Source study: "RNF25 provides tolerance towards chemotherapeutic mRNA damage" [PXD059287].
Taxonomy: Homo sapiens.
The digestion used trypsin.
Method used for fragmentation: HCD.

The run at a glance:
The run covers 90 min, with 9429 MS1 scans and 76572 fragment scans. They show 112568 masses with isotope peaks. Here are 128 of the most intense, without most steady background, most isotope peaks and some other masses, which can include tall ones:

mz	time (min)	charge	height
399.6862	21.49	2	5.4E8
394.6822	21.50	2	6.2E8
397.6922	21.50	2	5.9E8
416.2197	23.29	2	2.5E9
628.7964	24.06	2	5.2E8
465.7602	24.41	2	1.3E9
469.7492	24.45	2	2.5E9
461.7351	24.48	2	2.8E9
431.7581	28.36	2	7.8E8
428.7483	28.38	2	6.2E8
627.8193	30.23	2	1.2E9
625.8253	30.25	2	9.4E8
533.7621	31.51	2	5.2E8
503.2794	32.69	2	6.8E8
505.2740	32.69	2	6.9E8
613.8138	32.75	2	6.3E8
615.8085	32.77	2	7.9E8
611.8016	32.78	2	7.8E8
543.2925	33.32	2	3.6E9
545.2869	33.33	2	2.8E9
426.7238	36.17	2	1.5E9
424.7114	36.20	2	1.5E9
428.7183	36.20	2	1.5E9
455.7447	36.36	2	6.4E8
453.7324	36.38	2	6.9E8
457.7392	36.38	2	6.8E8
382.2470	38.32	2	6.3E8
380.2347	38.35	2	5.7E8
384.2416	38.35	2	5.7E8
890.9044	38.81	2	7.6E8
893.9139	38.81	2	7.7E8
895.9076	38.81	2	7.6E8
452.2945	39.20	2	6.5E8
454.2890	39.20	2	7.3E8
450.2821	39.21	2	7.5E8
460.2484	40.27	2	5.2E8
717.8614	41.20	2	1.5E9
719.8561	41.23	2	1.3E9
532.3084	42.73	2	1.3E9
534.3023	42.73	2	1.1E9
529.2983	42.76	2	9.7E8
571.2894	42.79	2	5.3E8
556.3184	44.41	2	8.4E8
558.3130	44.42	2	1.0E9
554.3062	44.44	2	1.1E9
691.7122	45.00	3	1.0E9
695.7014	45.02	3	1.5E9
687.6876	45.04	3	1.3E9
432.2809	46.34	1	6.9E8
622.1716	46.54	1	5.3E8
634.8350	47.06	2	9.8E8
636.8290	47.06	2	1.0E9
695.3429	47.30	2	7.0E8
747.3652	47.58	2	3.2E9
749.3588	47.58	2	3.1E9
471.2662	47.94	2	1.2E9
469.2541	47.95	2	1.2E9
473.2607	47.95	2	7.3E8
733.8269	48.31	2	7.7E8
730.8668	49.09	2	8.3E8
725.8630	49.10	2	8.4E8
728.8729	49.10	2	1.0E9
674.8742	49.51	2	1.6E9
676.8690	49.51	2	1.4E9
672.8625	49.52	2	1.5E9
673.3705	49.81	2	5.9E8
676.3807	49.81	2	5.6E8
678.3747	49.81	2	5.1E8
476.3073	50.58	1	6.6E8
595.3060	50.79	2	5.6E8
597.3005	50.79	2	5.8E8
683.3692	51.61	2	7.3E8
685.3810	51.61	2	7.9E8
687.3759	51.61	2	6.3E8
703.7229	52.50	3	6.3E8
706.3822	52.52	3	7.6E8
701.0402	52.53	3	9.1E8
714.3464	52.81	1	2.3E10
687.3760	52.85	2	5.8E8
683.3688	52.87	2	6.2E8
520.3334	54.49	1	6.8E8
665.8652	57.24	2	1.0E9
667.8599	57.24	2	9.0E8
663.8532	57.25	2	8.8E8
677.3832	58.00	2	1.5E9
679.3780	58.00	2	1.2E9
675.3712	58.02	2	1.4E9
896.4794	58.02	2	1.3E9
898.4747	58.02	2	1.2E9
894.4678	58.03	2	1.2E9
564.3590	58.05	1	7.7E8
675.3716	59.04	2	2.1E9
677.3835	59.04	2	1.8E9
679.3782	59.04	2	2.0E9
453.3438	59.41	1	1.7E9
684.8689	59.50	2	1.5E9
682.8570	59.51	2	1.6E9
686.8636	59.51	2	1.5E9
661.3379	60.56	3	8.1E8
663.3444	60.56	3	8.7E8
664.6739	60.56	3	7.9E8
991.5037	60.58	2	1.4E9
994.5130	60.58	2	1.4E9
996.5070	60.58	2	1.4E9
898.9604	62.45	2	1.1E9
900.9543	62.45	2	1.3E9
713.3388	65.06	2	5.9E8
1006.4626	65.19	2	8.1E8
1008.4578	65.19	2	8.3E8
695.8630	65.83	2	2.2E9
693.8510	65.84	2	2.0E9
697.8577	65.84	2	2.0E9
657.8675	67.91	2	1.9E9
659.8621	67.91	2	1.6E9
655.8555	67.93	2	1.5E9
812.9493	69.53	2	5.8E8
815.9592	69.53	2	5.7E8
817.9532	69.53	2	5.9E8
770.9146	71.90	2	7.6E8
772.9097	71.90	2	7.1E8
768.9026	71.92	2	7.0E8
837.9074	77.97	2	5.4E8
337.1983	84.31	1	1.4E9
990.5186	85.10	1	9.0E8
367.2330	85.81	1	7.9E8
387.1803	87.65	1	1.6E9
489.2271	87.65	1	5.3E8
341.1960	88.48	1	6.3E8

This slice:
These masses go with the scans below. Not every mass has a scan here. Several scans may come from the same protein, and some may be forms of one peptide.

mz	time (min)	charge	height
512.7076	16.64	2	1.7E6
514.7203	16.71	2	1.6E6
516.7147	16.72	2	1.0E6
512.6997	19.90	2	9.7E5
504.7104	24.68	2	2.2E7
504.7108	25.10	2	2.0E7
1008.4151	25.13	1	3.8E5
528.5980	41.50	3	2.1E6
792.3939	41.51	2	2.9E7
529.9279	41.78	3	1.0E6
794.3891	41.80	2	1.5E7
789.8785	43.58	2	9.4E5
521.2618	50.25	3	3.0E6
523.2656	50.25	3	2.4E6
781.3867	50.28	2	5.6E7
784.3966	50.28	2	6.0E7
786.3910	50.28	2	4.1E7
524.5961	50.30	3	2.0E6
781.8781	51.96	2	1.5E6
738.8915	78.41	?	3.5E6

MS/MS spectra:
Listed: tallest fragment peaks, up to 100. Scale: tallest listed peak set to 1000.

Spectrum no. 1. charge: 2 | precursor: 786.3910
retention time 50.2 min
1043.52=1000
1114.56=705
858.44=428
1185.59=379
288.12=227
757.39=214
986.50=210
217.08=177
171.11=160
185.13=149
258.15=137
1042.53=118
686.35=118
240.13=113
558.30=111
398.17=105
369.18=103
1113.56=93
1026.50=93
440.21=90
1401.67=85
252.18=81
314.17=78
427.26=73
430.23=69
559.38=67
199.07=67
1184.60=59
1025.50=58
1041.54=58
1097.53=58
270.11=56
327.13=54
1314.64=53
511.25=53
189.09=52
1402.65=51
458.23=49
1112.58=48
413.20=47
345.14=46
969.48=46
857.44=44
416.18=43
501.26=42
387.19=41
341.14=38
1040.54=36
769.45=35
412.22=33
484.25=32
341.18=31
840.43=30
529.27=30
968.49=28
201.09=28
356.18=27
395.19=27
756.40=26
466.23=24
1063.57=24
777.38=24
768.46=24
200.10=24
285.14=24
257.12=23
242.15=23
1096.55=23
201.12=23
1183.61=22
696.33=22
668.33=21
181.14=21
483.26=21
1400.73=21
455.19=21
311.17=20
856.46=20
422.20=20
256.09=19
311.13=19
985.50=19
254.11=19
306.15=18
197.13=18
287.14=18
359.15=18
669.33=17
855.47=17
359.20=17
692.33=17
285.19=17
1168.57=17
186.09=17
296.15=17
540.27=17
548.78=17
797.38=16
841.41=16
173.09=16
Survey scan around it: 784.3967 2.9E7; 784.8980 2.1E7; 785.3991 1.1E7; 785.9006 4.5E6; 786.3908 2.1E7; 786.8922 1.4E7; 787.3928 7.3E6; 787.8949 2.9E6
Top candidate: GLSEAAGQTAQMLER[Label:13C(6)15N(4)] - almost certain, 99%
Source protein: Chromosome-associated kinesin KIF4A (KIF4A, O95239)
Explained peaks: y1 at 185.13, y2 at 314.17, y4 at 558.30, y5 at 686.35, y6 at 757.39, y7 at 858.44, y8 at 986.50, y9 at 1043.52, y10 at 1114.56, y11 at 1185.59, y12 at 1314.64, y13 at 1401.67, b2 at 171.11, b3 at 258.15, b4 at 387.19, b5 at 458.23, b6 at 529.27, y5-17 at 669.33, y7-18 at 840.43, y7-17 at 841.41, y8-18 at 968.49, y8-17 at 969.48, y9-17 at 1026.50, y10-18 at 1096.55, y10-17 at 1097.53, y10-18^2 at 548.78, y11-17 at 1168.57, y13-18^2 at 692.33, b3-18 at 240.13, b4-18 at 369.18, b5-18 at 440.21, b6-18 at 511.25, b8-18 at 696.33, b9-18 at 797.38, a5 at 430.23, prec-18^2 at 777.38, int(TA) at 173.09, int(GQ) at 186.09, int(SE-28) at 189.09, int(SE-18) at 199.07, int(AQ) at 200.10, int(EA) at 201.09, int(LS) at 201.12, int(SE) at 217.08, int(AGQ) at 257.12, int(SEA-18) at 270.11, int(SEA) at 288.12

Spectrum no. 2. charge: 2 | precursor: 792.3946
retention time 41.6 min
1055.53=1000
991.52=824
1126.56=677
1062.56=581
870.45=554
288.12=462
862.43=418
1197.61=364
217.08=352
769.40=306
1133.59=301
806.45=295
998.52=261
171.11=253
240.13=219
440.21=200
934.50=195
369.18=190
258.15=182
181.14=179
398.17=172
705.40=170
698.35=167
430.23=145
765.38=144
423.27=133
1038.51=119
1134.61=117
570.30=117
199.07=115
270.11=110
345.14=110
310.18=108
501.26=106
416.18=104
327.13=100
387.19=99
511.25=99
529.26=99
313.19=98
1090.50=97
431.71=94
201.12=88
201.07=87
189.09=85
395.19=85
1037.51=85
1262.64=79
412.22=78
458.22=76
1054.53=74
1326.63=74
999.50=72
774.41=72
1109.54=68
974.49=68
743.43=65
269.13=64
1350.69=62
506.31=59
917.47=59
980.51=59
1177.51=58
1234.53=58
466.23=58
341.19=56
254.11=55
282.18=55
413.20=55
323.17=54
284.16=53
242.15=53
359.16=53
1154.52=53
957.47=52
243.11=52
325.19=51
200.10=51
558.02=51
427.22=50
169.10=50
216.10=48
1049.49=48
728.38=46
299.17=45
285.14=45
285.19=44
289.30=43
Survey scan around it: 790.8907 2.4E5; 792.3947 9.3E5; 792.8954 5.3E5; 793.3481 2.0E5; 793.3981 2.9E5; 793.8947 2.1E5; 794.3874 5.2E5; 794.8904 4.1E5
Compared with scan 1, the neutral mass is about 12.01 Da heavier. The peaks in common include scan 1's b2, b3, b4, b5 and b6. Moved by the same mass: scan 1's y4 to 570.30, y5 to 698.35, y6 to 769.40, y7 to 870.45, y9 to 1055.53.
Top candidate: GLSEAAGQTAQM[Oxidation]LER[Label:13C(6)] - almost certain, 99%
Source protein: Chromosome-associated kinesin KIF4A (KIF4A, O95239)
Explained peaks: y1 at 181.14, y2 at 310.18, y3 at 423.27, y4 at 570.30, y5 at 698.35, y6 at 769.40, y7 at 870.45, y9 at 1055.53, y10 at 1126.56, y11 at 1197.61, b2 at 171.11, b3 at 258.15, b4 at 387.19, b5 at 458.22, b6 at 529.26, y4-64 at 506.31, y6-64 at 705.40, y7-64 at 806.45, y9-64 at 991.52, y9-18 at 1037.51, y9-17 at 1038.51, y10-64 at 1062.56, y10-17 at 1109.54, y12-64 at 1262.64, b3-18 at 240.13, b4-18 at 369.18, b5-18 at 440.21, b6-18 at 511.25, a5 at 430.23, a6 at 501.26, int(SE-28) at 189.09, int(SE-18) at 199.07, int(AQ) at 200.10, int(LS) at 201.12, int(SE) at 217.08, int(SEA-18) at 270.11, int(SEA) at 288.12, int(SEAA) at 359.16

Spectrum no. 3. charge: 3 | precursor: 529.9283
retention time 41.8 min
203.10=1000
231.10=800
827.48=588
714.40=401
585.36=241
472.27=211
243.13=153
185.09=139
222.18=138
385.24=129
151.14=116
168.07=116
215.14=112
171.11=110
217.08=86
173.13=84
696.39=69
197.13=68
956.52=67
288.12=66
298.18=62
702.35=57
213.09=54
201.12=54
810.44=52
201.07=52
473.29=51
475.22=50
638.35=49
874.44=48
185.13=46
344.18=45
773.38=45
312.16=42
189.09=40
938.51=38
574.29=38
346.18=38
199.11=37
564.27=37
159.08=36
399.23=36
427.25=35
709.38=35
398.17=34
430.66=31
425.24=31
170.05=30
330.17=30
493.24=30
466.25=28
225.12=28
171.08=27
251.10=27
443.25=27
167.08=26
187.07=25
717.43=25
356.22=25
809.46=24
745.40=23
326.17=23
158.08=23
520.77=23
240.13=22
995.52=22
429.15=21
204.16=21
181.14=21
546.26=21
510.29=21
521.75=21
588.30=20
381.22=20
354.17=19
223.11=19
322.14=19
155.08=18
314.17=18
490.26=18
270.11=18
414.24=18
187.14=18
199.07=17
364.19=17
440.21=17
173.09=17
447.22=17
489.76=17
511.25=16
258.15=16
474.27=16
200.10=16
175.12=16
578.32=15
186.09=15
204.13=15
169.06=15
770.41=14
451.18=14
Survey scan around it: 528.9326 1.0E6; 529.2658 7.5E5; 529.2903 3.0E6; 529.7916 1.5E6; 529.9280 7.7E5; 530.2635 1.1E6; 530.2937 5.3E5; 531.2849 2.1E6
Compared with scan 1, the neutral mass is about 16.00 Da heavier. The peaks in common include that scan's b2, b3, y1 and y2. Moved by the same mass: that scan's y4 to 574.29, y5 to 702.35, y6 to 773.38, y7 to 874.44.
Top candidate: GLSEAAGQTAQM[Oxidation]LER[Label:13C(6)15N(4)] - highly likely, 90%
Source protein: Chromosome-associated kinesin KIF4A (KIF4A, O95239)
Explained peaks: y1 at 185.13, y2 at 314.17, y3 at 427.25, y4 at 574.29, y5 at 702.35, y6 at 773.38, y7 at 874.44, b2 at 171.11, b3 at 258.15, y4-64 at 510.29, y5-64 at 638.35, y8-17^2 at 493.24, y9-64 at 995.52, y9-17^2 at 521.75, b3-18 at 240.13, b5-18 at 440.21, b6-18 at 511.25

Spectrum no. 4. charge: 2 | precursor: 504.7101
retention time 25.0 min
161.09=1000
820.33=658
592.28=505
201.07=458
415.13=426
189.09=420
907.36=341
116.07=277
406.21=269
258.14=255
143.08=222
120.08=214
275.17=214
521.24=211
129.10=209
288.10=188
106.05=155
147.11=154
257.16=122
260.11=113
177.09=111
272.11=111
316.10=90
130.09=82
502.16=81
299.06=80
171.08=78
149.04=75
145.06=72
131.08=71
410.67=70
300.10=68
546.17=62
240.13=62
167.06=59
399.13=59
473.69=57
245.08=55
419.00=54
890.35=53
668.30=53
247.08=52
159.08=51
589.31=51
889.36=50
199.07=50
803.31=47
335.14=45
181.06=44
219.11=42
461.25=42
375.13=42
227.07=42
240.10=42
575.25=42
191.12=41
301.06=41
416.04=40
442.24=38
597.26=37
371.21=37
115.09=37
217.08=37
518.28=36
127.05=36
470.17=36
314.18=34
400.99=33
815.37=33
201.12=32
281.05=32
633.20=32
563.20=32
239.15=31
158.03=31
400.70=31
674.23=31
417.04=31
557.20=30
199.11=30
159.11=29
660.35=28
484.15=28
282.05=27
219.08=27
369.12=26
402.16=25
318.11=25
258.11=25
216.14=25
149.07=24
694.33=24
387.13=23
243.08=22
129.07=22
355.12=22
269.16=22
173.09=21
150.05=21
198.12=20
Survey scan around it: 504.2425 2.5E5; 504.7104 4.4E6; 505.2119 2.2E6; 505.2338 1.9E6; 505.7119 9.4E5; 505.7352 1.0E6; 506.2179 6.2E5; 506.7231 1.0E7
Top candidate: TSC[+125.0477]ADMQK - highly likely, 90%
Source protein: Chromosome-associated kinesin KIF4A (KIF4A, O95239)
Explained peaks: y1 at 147.11, y2 at 275.17, y3 at 406.21, y4 at 521.24, y5 at 592.28, y6 at 820.33, y6^2 at 410.67, y7 at 907.36, b2 at 189.09, y1-18 at 129.10, y1-17 at 130.09, y2-18 at 257.16, y2-17 at 258.14, y5-17 at 575.25, y6-17 at 803.31, y6-17^2 at 402.16, y7-18 at 889.36, b2-18 at 171.08, b3-18 at 399.13, b4-18 at 470.17, a2 at 161.09, int(DM-28) at 219.08, int(DM) at 247.08, int(MQ) at 260.11, int(C[+125.0477]A-28) at 272.11, int(SC[+125.0477]-28) at 288.10, int(C[+125.0477]A) at 300.10, int(SC[+125.0477]) at 316.10, int(ADM) at 318.11, int(SC[+125.0477]A-18) at 369.12, int(DMQ) at 375.13, int(SC[+125.0477]A) at 387.13, int(C[+125.0477]AD) at 415.13, int(SC[+125.0477]AD) at 502.16, int(C[+125.0477]ADM) at 546.17

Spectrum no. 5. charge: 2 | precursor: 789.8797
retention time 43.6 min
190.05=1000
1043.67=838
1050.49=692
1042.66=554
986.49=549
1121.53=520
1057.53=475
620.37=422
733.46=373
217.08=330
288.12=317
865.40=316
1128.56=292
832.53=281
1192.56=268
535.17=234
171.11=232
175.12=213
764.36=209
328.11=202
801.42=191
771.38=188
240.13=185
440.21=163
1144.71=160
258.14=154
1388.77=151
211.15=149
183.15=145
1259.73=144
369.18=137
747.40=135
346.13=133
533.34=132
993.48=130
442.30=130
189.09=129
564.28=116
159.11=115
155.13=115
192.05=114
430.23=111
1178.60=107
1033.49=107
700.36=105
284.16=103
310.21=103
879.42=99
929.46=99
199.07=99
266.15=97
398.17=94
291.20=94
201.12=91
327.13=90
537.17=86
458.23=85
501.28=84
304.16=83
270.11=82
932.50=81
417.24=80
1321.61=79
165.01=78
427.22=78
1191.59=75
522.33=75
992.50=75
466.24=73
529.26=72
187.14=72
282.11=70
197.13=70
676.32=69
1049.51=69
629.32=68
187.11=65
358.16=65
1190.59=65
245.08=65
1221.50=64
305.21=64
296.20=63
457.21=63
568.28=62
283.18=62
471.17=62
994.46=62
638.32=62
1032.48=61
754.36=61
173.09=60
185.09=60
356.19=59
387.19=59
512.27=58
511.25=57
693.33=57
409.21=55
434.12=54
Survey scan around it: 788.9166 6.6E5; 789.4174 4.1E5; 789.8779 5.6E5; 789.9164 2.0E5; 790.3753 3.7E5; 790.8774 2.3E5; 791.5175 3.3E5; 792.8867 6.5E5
Compared with scan 2, this peptide measures about 5.03 Da lighter. The peaks in common include that scan's b2, b3, b4, b5 and b6. Shifted by that mass: scan 2's y5 to 693.33, y6 to 764.36, y7 to 865.40, y9 to 1050.49, y10 to 1121.53.
Top candidate: GLSEAAGQTAQ[Deamidated]M[Oxidation]LER - almost certain, 99%
Source protein: Chromosome-associated kinesin KIF4A (KIF4A, O95239)
Explained peaks: y1 at 175.12, y2 at 304.16, y3 at 417.24, y4 at 564.28, y5 at 693.33, y6 at 764.36, y7 at 865.40, y8 at 993.48, y9 at 1050.49, y10 at 1121.53, y11 at 1192.56, y12 at 1321.61, b2 at 171.11, b3 at 258.14, b4 at 387.19, b5 at 458.23, b6 at 529.26, y6-64 at 700.36, y9-64 at 986.49, y9-18 at 1032.48, y10-64 at 1057.53, y11-64 at 1128.56, b3-18 at 240.13, b4-18 at 369.18, b5-18 at 440.21, b6-18 at 511.25, b7-18 at 568.28, a5 at 430.23, int(SEA-18) at 270.11, int(SEA) at 288.12

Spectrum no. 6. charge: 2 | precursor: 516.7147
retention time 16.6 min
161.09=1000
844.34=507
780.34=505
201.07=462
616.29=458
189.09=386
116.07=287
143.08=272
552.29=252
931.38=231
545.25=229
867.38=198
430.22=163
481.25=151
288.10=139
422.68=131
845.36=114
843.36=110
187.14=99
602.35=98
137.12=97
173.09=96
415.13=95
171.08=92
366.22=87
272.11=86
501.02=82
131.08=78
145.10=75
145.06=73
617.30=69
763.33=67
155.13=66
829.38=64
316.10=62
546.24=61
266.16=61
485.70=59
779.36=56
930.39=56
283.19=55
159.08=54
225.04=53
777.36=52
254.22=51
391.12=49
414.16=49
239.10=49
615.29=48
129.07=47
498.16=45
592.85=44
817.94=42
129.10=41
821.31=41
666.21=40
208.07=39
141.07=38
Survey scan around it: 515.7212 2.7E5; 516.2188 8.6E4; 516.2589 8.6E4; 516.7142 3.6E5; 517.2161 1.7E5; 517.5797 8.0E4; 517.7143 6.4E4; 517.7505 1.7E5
Against scan 4, this peptide measures about 24.01 Da heavier. Recurring here: that scan's b2. Moved by the same mass, divided by the ion's charge: that scan's y3 to 430.22, y4 to 545.25, y5 to 616.29, y6 to 844.34, y6^2 to 422.68.
Top candidate: TSC[+125.0477]ADM[+15.9949]QK[+8.0142] - highly likely, 90%
Source protein: Chromosome-associated kinesin KIF4A (KIF4A, O95239)
Explained peaks: y1 at 155.13, y2 at 283.19, y3 at 430.22, y4 at 545.25, y5 at 616.29, y6 at 844.34, y6^2 at 422.68, y7 at 931.38, b2 at 189.09, y1-18 at 137.12, y2-17 at 266.16, y3-64 at 366.22, y4-64 at 481.25, y5-64 at 552.29, y6-64 at 780.34, y6-17^2 at 414.16, b2-18 at 171.08, a2 at 161.09, int(SC[+125.0477]-28) at 288.10, int(SC[+125.0477]) at 316.10, int(C[+125.0477]AD) at 415.13

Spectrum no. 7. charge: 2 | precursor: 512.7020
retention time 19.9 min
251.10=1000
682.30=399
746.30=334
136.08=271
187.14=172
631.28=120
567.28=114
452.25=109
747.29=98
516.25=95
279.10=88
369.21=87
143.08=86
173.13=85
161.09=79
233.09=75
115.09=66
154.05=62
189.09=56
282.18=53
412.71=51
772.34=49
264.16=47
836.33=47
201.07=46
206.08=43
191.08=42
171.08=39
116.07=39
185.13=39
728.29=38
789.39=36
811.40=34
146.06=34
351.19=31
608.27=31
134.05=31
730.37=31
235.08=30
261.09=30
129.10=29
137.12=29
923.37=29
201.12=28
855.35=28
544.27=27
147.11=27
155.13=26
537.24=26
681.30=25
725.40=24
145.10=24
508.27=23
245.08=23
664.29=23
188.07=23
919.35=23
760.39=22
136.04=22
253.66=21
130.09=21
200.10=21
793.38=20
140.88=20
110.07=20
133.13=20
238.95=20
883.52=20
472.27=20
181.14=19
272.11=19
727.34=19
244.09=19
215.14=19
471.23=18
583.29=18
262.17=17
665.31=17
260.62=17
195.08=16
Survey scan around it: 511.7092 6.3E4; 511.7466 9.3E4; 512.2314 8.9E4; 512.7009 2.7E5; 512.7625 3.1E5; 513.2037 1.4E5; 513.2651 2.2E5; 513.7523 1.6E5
Against scan 6, the neutral mass is about 8.03 Da lighter. Recurring here: that scan's b2. Shifted by that mass: that scan's y5 to 608.27, y6 to 836.33, y7 to 923.37.
Top candidate: TSC[+125.0477]ADM[+15.9949]QK - highly likely, 90%
Source protein: Chromosome-associated kinesin KIF4A (KIF4A, O95239)
Explained peaks: y1 at 147.11, y4 at 537.24, y5 at 608.27, y6 at 836.33, y7 at 923.37, b2 at 189.09, y1-18 at 129.10, y1-17 at 130.09, y6-64 at 772.34, b2-18 at 171.08, a2 at 161.09

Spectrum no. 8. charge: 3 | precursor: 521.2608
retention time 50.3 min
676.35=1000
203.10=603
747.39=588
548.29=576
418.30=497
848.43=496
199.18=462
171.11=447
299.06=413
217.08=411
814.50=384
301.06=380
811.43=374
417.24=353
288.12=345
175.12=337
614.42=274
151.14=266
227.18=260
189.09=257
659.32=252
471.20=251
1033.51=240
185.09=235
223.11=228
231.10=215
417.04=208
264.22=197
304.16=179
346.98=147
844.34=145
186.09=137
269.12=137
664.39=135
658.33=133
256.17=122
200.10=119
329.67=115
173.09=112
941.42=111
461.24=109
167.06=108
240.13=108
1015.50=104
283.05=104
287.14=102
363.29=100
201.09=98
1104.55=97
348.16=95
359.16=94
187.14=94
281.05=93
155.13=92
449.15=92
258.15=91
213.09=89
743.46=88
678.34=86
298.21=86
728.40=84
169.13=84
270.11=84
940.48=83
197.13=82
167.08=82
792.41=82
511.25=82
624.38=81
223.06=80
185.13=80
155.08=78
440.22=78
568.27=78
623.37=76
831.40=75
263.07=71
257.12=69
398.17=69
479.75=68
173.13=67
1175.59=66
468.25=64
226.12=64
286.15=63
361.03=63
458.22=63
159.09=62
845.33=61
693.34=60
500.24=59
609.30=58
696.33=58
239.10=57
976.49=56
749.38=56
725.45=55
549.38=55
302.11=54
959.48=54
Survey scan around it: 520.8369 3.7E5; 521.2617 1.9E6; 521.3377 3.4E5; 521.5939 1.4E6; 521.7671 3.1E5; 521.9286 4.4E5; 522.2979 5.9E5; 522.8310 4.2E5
Compared with scan 1, the neutral mass is about 10.01 Da lighter. The peaks in common include that scan's b2, b3 and b5. Moved by the same mass: that scan's y1 to 175.12, y2 to 304.16, y4 to 548.29, y5 to 676.35, y6 to 747.39.
Top candidate: GLSEAAGQTAQMLER - almost certain, 99%
Source protein: Chromosome-associated kinesin KIF4A (KIF4A, O95239)
Explained peaks: y1 at 175.12, y2 at 304.16, y3 at 417.24, y4 at 548.29, y5 at 676.35, y6 at 747.39, y7 at 848.43, y8 at 976.49, y9 at 1033.51, y10 at 1104.55, y11 at 1175.59, y13^2 at 696.33, b2 at 171.11, b3 at 258.15, b5 at 458.22, y2-18 at 286.15, y2-17 at 287.14, y5-18 at 658.33, y5-17 at 659.32, y5-18^2 at 329.67, y7-17 at 831.40, y8-18^2 at 479.75, y9-18 at 1015.50, b3-18 at 240.13, b5-18 at 440.22, b6-18 at 511.25, b7-18 at 568.27, int(AAG) at 200.10, int(AGQ) at 257.12, int(SEA-18) at 270.11, int(SEA) at 288.12, int(SEAA) at 359.16

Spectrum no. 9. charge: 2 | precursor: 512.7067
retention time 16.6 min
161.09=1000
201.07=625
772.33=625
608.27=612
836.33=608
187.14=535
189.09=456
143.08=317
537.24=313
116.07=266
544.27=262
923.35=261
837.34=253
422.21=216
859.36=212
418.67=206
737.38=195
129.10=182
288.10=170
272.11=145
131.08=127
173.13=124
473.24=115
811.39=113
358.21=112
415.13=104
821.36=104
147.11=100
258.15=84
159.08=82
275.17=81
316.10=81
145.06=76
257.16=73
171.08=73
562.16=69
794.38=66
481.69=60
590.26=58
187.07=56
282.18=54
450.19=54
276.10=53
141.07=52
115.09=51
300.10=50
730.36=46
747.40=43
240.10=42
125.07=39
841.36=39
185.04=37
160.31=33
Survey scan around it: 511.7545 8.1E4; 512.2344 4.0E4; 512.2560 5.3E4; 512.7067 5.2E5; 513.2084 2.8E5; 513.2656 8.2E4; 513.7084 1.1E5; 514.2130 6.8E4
The same precursor as scan 7, but 3 min earlier. Shared peaks include scan 7's b2, y1, y4, y5, y6 and y7.
Top candidate: TSC[+125.0477]ADM[+15.9949]QK - highly likely, 90%
Source protein: Chromosome-associated kinesin KIF4A (KIF4A, O95239)
Explained peaks: y1 at 147.11, y2 at 275.17, y3 at 422.21, y4 at 537.24, y5 at 608.27, y6 at 836.33, y6^2 at 418.67, y7 at 923.35, b2 at 189.09, y1-18 at 129.10, y2-18 at 257.16, y2-17 at 258.15, y3-64 at 358.21, y4-64 at 473.24, y5-64 at 544.27, y5-18 at 590.26, y6-64 at 772.33, y7-64 at 859.36, b2-18 at 171.08, a2 at 161.09, int(AD-28) at 159.08, int(AD) at 187.07, int(C[+125.0477]A-28) at 272.11, int(M[+15.9949]Q) at 276.10, int(SC[+125.0477]-28) at 288.10, int(C[+125.0477]A) at 300.10, int(SC[+125.0477]) at 316.10, int(C[+125.0477]AD) at 415.13, int(C[+125.0477]ADM[+15.9949]) at 562.16

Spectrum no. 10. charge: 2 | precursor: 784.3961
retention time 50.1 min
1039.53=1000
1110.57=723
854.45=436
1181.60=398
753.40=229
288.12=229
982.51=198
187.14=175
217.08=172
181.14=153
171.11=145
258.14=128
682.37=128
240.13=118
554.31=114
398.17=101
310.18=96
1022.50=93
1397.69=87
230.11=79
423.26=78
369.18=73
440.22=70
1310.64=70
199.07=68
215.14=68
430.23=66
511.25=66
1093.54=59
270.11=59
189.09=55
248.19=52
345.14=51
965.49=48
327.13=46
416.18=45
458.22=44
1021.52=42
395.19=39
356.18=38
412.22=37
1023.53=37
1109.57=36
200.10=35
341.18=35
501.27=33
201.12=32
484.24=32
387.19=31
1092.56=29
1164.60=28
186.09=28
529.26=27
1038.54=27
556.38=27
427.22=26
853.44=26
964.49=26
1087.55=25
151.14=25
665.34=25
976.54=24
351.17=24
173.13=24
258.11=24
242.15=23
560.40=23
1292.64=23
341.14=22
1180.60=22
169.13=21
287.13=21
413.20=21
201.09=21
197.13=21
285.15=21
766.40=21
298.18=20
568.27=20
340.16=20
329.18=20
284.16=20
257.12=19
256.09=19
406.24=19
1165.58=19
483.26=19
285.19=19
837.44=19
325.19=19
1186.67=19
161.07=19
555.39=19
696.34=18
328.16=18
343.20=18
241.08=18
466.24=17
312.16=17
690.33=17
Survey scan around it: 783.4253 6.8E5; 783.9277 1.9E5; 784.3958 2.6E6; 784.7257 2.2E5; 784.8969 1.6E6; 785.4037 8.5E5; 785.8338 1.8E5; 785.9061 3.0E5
Compared with scan 8, this peptide measures about 6.02 Da heavier. Shared peaks include that scan's b2, b3 and b5. Moved by the same mass: that scan's y1 to 181.14, y2 to 310.18, y3 to 423.26, y4 to 554.31, y5 to 682.37.
Top candidate: GLSEAAGQTAQMLER[Label:13C(6)] - almost certain, 99%
Source protein: Chromosome-associated kinesin KIF4A (KIF4A, O95239)
Explained peaks: y1 at 181.14, y2 at 310.18, y3 at 423.26, y4 at 554.31, y5 at 682.37, y6 at 753.40, y7 at 854.45, y8 at 982.51, y9 at 1039.53, y10 at 1110.57, y11 at 1181.60, y12 at 1310.64, y13 at 1397.69, b2 at 171.11, b3 at 258.14, b4 at 387.19, b5 at 458.22, b6 at 529.26, y3-17 at 406.24, y5-17 at 665.34, y9-18 at 1021.52, y9-17 at 1022.50, y10-18 at 1092.56, y10-17 at 1093.54, y12-18 at 1292.64, b3-18 at 240.13, b4-18 at 369.18, b5-18 at 440.22, b6-18 at 511.25, b7-18 at 568.27, a5 at 430.23, a6 at 501.27, int(LS-28) at 173.13, int(GQ) at 186.09, int(SE-28) at 189.09, int(SE-18) at 199.07, int(AQ) at 200.10, int(EA) at 201.09, int(LS) at 201.12, int(SE) at 217.08, int(QT) at 230.11, int(AGQ) at 257.12, int(SEA-18) at 270.11, int(GQT) at 287.13, int(SEA) at 288.12, int(AAGQ) at 328.16

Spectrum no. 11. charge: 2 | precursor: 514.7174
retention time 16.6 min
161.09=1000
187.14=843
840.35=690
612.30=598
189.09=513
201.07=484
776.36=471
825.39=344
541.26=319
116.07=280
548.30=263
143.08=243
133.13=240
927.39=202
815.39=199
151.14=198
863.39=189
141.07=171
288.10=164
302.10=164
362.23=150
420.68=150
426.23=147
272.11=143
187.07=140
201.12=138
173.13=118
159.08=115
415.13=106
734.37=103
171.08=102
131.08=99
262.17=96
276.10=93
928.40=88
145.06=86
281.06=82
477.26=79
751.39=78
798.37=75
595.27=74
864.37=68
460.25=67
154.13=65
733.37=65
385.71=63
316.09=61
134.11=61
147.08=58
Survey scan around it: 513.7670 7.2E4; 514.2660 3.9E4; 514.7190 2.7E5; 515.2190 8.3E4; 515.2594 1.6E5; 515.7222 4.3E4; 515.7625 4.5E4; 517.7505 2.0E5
Against scan 9, the neutral mass is about 4.02 Da heavier. The peaks in common include scan 9's b2. Moved by the same mass: scan 9's y1 to 151.14, y3 to 426.23, y4 to 541.26, y5 to 612.30, y6 to 840.35.
Top candidate: TSC[+125.0477]ADM[+15.9949]QK[+4.0251] - highly likely, 90%
Source protein: Chromosome-associated kinesin KIF4A (KIF4A, O95239)
Explained peaks: y1 at 151.14, y3 at 426.23, y4 at 541.26, y5 at 612.30, y6 at 840.35, y6^2 at 420.68, y7 at 927.39, b2 at 189.09, y1-18 at 133.13, y1-17 at 134.11, y2-17 at 262.17, y3-64 at 362.23, y4-64 at 477.26, y5-64 at 548.30, y5-17 at 595.27, y6-64 at 776.36, y7-64 at 863.39, b2-18 at 171.08, a2 at 161.09, int(AD-28) at 159.08, int(AD) at 187.07, int(M[+15.9949]Q) at 276.10, int(SC[+125.0477]-28) at 288.10, int(SC[+125.0477]) at 316.09, int(C[+125.0477]AD) at 415.13

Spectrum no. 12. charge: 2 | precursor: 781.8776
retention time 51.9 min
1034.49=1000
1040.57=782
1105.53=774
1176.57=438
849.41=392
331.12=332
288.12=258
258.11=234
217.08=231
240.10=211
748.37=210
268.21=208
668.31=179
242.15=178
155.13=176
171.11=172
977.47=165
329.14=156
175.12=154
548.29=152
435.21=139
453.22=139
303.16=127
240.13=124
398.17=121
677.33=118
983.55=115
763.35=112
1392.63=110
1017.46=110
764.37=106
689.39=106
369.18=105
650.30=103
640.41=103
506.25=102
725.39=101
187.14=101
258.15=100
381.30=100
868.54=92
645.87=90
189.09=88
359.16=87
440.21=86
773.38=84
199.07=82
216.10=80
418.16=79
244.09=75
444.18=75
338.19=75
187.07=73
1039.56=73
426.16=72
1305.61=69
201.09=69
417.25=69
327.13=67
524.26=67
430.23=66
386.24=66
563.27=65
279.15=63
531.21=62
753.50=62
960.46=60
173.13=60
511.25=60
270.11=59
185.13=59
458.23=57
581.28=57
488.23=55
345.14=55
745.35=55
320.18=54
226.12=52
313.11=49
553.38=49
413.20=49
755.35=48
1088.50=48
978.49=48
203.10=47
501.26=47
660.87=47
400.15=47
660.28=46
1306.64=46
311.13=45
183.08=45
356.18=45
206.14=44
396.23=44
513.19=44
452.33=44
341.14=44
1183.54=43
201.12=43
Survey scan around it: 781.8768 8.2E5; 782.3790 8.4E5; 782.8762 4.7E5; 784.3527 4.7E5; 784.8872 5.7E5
Against scan 8, the neutral mass is about 0.98 Da heavier. The peaks in common include that scan's b2, b3, b5, y1, y3 and y4. Shifted by that mass: that scan's y5 to 677.33, y6 to 748.37, y7 to 849.41, y8 to 977.47, y9 to 1034.49.
Top candidate: GLSEAAGQTAQ[Deamidated]MLER - almost certain, 99%
Source protein: Chromosome-associated kinesin KIF4A (KIF4A, O95239)
Explained peaks: y1 at 175.12, y3 at 417.25, y4 at 548.29, y5 at 677.33, y6 at 748.37, y7 at 849.41, y8 at 977.47, y9 at 1034.49, y10 at 1105.53, y11 at 1176.57, y12 at 1305.61, y13 at 1392.63, b2 at 171.11, b3 at 258.15, b5 at 458.23, y9-17 at 1017.46, y10-17 at 1088.50, b3-18 at 240.13, b4-18 at 369.18, b5-18 at 440.21, b6-18 at 511.25, a5 at 430.23, int(SEA-18) at 270.11, int(SEA) at 288.12, int(EAAG) at 329.14, int(SEAA) at 359.16

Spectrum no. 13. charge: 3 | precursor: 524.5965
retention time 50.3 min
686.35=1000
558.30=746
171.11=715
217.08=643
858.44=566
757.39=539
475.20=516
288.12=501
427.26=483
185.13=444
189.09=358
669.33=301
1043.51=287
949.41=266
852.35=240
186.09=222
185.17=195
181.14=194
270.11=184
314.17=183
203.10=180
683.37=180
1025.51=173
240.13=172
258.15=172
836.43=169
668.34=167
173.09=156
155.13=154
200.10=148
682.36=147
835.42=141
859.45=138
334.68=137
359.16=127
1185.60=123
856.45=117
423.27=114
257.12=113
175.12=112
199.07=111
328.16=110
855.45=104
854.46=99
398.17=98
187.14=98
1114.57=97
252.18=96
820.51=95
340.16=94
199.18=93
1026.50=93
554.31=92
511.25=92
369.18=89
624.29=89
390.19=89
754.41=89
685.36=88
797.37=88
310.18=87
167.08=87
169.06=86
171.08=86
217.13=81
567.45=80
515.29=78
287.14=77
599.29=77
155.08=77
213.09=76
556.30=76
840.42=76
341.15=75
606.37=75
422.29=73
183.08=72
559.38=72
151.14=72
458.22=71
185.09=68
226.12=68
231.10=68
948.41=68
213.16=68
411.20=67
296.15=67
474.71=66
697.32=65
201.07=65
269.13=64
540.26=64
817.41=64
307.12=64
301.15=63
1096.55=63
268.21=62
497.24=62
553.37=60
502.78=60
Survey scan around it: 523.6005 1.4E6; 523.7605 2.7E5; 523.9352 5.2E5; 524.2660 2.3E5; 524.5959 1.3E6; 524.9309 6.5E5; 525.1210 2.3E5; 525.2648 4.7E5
Same neutral mass as scan 1, at another charge and at about the same time. The peaks in common include scan 1's y2, y4, y5, y6, y7, y9, y10 and y11.
Top candidate: GLSEAAGQTAQMLER[Label:13C(6)15N(4)] - almost certain, 99%
Source protein: Chromosome-associated kinesin KIF4A (KIF4A, O95239)
Explained peaks: y1 at 185.13, y2 at 314.17, y3 at 427.26, y4 at 558.30, y5 at 686.35, y6 at 757.39, y7 at 858.44, y9 at 1043.51, y10 at 1114.57, y11 at 1185.60, b2 at 171.11, b3 at 258.15, b5 at 458.22, y2-18 at 296.15, y5-18 at 668.34, y5-17 at 669.33, y5-18^2 at 334.68, y7-18 at 840.42, y9-18 at 1025.51, y9-17 at 1026.50, y10-18 at 1096.55, b3-18 at 240.13, b4-18 at 369.18, b6-18 at 511.25, b8-17 at 697.32, b9-18 at 797.37, int(TA-18) at 155.08, int(TA) at 173.09, int(GQ) at 186.09, int(SE-28) at 189.09, int(SE-18) at 199.07, int(AQ) at 200.10, int(SE) at 217.08, int(AGQ) at 257.12, int(GQT-18) at 269.13, int(SEA-18) at 270.11, int(GQT) at 287.14, int(SEA) at 288.12, int(QTA) at 301.15, int(AAGQ) at 328.16, int(SEAA) at 359.16

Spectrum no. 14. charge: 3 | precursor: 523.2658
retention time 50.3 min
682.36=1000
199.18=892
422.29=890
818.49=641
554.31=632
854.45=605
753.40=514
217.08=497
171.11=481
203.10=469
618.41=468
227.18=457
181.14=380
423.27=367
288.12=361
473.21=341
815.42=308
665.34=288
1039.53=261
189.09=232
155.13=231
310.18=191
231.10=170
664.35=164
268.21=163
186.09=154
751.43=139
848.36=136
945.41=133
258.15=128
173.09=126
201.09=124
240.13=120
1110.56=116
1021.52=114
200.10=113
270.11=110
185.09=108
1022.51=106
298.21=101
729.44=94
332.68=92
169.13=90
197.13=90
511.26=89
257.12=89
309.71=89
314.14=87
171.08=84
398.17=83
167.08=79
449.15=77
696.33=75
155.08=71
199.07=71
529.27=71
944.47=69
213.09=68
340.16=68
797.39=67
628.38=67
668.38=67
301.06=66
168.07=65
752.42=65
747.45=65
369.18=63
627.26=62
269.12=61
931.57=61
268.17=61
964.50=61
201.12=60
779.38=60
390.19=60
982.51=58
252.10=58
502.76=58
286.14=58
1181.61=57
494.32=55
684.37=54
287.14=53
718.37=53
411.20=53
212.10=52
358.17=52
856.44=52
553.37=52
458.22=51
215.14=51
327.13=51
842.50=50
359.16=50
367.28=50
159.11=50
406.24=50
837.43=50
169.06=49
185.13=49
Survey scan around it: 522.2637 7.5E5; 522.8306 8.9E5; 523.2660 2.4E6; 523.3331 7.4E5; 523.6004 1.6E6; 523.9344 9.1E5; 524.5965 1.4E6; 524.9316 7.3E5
Same neutral mass as scan 10, at another charge and at about the same time. Shared peaks include scan 10's y4, y5, y6, y7, y8, y9, y10 and y11.
Top candidate: GLSEAAGQTAQMLER[Label:13C(6)] - almost certain, 99%
Source protein: Chromosome-associated kinesin KIF4A (KIF4A, O95239)
Explained peaks: y1 at 181.14, y2 at 310.18, y3 at 423.27, y4 at 554.31, y5 at 682.36, y6 at 753.40, y7 at 854.45, y8 at 982.51, y9 at 1039.53, y10 at 1110.56, y11 at 1181.61, b2 at 171.11, b3 at 258.15, b5 at 458.22, b6 at 529.27, y3-17 at 406.24, y5-18 at 664.35, y5-17 at 665.34, y5-18^2 at 332.68, y7-17 at 837.43, y8-18 at 964.50, y9-18 at 1021.52, y9-17 at 1022.51, y9-18^2 at 511.26, b3-18 at 240.13, b4-18 at 369.18, b8-18 at 696.33, int(AAG) at 200.10, int(AGQ) at 257.12, int(SEA-18) at 270.11, int(SEA) at 288.12, int(AGQT) at 358.17, int(SEAA) at 359.16

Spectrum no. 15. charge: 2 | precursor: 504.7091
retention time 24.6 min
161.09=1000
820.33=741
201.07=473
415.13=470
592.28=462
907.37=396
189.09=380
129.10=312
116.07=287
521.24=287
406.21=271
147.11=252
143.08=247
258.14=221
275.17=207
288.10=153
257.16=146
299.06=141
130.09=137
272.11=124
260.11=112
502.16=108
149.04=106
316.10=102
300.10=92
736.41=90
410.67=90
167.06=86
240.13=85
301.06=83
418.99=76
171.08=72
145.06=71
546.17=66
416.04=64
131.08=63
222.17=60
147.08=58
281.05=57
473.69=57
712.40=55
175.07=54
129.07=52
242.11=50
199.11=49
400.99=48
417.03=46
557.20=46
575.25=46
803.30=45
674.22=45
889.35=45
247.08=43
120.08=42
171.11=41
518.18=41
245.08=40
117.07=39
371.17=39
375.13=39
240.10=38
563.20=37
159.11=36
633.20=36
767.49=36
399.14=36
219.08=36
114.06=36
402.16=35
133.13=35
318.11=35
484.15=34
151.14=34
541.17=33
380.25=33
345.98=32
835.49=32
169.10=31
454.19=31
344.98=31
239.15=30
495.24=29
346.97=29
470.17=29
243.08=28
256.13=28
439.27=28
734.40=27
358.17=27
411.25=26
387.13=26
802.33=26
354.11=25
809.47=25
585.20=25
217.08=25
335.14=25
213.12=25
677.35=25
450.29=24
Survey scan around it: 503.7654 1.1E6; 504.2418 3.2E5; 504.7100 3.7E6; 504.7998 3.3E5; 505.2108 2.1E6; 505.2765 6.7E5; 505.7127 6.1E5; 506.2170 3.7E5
Same precursor as scan 4 and at about the same time. The peaks in common include scan 4's y1, y2, y3, y4, y5, y6, y6^2 and y7.
Top candidate: TSC[+125.0477]ADMQK - highly likely, 90%
Source protein: Chromosome-associated kinesin KIF4A (KIF4A, O95239)
Explained peaks: y1 at 147.11, y2 at 275.17, y3 at 406.21, y4 at 521.24, y5 at 592.28, y6 at 820.33, y6^2 at 410.67, y7 at 907.37, y7^2 at 454.19, b2 at 189.09, y1-18 at 129.10, y1-17 at 130.09, y2-18 at 257.16, y2-17 at 258.14, y5-17 at 575.25, y6-18 at 802.33, y6-17 at 803.30, y6-17^2 at 402.16, y7-18 at 889.35, b2-18 at 171.08, b3-18 at 399.14, b4-18 at 470.17, b5-18 at 585.20, a2 at 161.09, int(DM-28) at 219.08, int(DM) at 247.08, int(MQ) at 260.11, int(C[+125.0477]A-28) at 272.11, int(SC[+125.0477]-28) at 288.10, int(C[+125.0477]A) at 300.10, int(SC[+125.0477]) at 316.10, int(ADM) at 318.11, int(DMQ) at 375.13, int(SC[+125.0477]A) at 387.13, int(C[+125.0477]AD) at 415.13, int(SC[+125.0477]AD) at 502.16, int(C[+125.0477]ADM) at 546.17

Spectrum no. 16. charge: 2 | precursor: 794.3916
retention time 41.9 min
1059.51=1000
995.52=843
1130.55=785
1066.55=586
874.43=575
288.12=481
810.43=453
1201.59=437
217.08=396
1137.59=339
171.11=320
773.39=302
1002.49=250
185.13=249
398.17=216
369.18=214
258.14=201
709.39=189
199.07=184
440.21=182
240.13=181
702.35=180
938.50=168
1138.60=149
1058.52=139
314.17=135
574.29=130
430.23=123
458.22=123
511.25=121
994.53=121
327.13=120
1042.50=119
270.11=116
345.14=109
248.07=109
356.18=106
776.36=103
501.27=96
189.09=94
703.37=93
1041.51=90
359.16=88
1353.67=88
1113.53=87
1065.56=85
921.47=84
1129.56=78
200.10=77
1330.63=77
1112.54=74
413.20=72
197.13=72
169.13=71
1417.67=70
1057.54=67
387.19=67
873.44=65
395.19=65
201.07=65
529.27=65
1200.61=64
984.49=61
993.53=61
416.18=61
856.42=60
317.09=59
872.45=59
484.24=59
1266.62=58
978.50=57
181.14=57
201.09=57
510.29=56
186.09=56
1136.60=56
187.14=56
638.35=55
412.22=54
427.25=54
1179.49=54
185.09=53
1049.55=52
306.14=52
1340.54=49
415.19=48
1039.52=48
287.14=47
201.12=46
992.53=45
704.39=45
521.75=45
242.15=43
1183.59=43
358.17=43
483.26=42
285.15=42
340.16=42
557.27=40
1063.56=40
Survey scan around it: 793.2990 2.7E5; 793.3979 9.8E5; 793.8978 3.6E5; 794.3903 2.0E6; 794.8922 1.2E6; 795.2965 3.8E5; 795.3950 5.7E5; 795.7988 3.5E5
The same neutral mass as scan 3, in a different charge state and at about the same time. Shared peaks include that scan's b3, y1, y2, y3, y4, y5, y6 and y7.
Top candidate: GLSEAAGQTAQM[Oxidation]LER[Label:13C(6)15N(4)] - almost certain, 99%
Source protein: Chromosome-associated kinesin KIF4A (KIF4A, O95239)
Explained peaks: y1 at 185.13, y2 at 314.17, y3 at 427.25, y4 at 574.29, y5 at 702.35, y6 at 773.39, y7 at 874.43, y8 at 1002.49, y9 at 1059.51, y10 at 1130.55, y11 at 1201.59, y12 at 1330.63, y13 at 1417.67, b2 at 171.11, b3 at 258.14, b4 at 387.19, b5 at 458.22, b6 at 529.27, y4-64 at 510.29, y5-64 at 638.35, y6-64 at 709.39, y7-64 at 810.43, y7-18 at 856.42, y8-18 at 984.49, y9-64 at 995.52, y9-18 at 1041.51, y9-17 at 1042.50, y10-64 at 1066.55, y10-18 at 1112.54, y10-17 at 1113.53, y11-64 at 1137.59, y13-64 at 1353.67, b3-18 at 240.13, b4-18 at 369.18, b5-18 at 440.21, b6-18 at 511.25, a5 at 430.23, a6 at 501.27, int(GQ) at 186.09, int(SE-28) at 189.09, int(SE-18) at 199.07, int(AQ) at 200.10, int(EA) at 201.09, int(LS) at 201.12, int(SE) at 217.08, int(SEA-18) at 270.11, int(SEA) at 288.12, int(AGQT) at 358.17, int(SEAA) at 359.16

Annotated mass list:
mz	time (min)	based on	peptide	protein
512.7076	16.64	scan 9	TSC[+125.0477]ADM[+15.9949]QK	KIF4A
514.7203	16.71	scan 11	TSC[+125.0477]ADM[+15.9949]QK[+4.0251]	KIF4A
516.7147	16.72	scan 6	TSC[+125.0477]ADM[+15.9949]QK[+8.0142]	KIF4A
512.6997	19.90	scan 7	TSC[+125.0477]ADM[+15.9949]QK	KIF4A
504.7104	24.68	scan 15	TSC[+125.0477]ADMQK	KIF4A
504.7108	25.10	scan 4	TSC[+125.0477]ADMQK	KIF4A
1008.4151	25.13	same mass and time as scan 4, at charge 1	TSC[+125.0477]ADMQK	KIF4A
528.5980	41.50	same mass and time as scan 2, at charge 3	GLSEAAGQTAQM[Oxidation]LER[Label:13C(6)]	KIF4A
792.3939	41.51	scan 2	GLSEAAGQTAQM[Oxidation]LER[Label:13C(6)]	KIF4A
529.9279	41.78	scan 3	GLSEAAGQTAQM[Oxidation]LER[Label:13C(6)15N(4)]	KIF4A
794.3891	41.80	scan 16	GLSEAAGQTAQM[Oxidation]LER[Label:13C(6)15N(4)]	KIF4A
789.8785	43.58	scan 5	GLSEAAGQTAQ[Deamidated]M[Oxidation]LER	KIF4A
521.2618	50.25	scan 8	GLSEAAGQTAQMLER	KIF4A
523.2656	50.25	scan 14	GLSEAAGQTAQMLER[Label:13C(6)]	KIF4A
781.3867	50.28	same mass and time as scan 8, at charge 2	GLSEAAGQTAQMLER	KIF4A
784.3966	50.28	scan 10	GLSEAAGQTAQMLER[Label:13C(6)]	KIF4A
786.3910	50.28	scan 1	GLSEAAGQTAQMLER[Label:13C(6)15N(4)]	KIF4A
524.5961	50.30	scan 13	GLSEAAGQTAQMLER[Label:13C(6)15N(4)]	KIF4A
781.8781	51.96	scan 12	GLSEAAGQTAQ[Deamidated]MLER	KIF4A
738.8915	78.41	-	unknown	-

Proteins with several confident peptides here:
- Scans 1, 2, 3, 4, 5, 6, 7, 8, 9, 10, 11, 12, 13, 14, 15 and 16: 2 peptides of Chromosome-associated kinesin KIF4A (KIF4A, O95239). These scans cover residues 405-419 and 893-900 of its 1232 residues.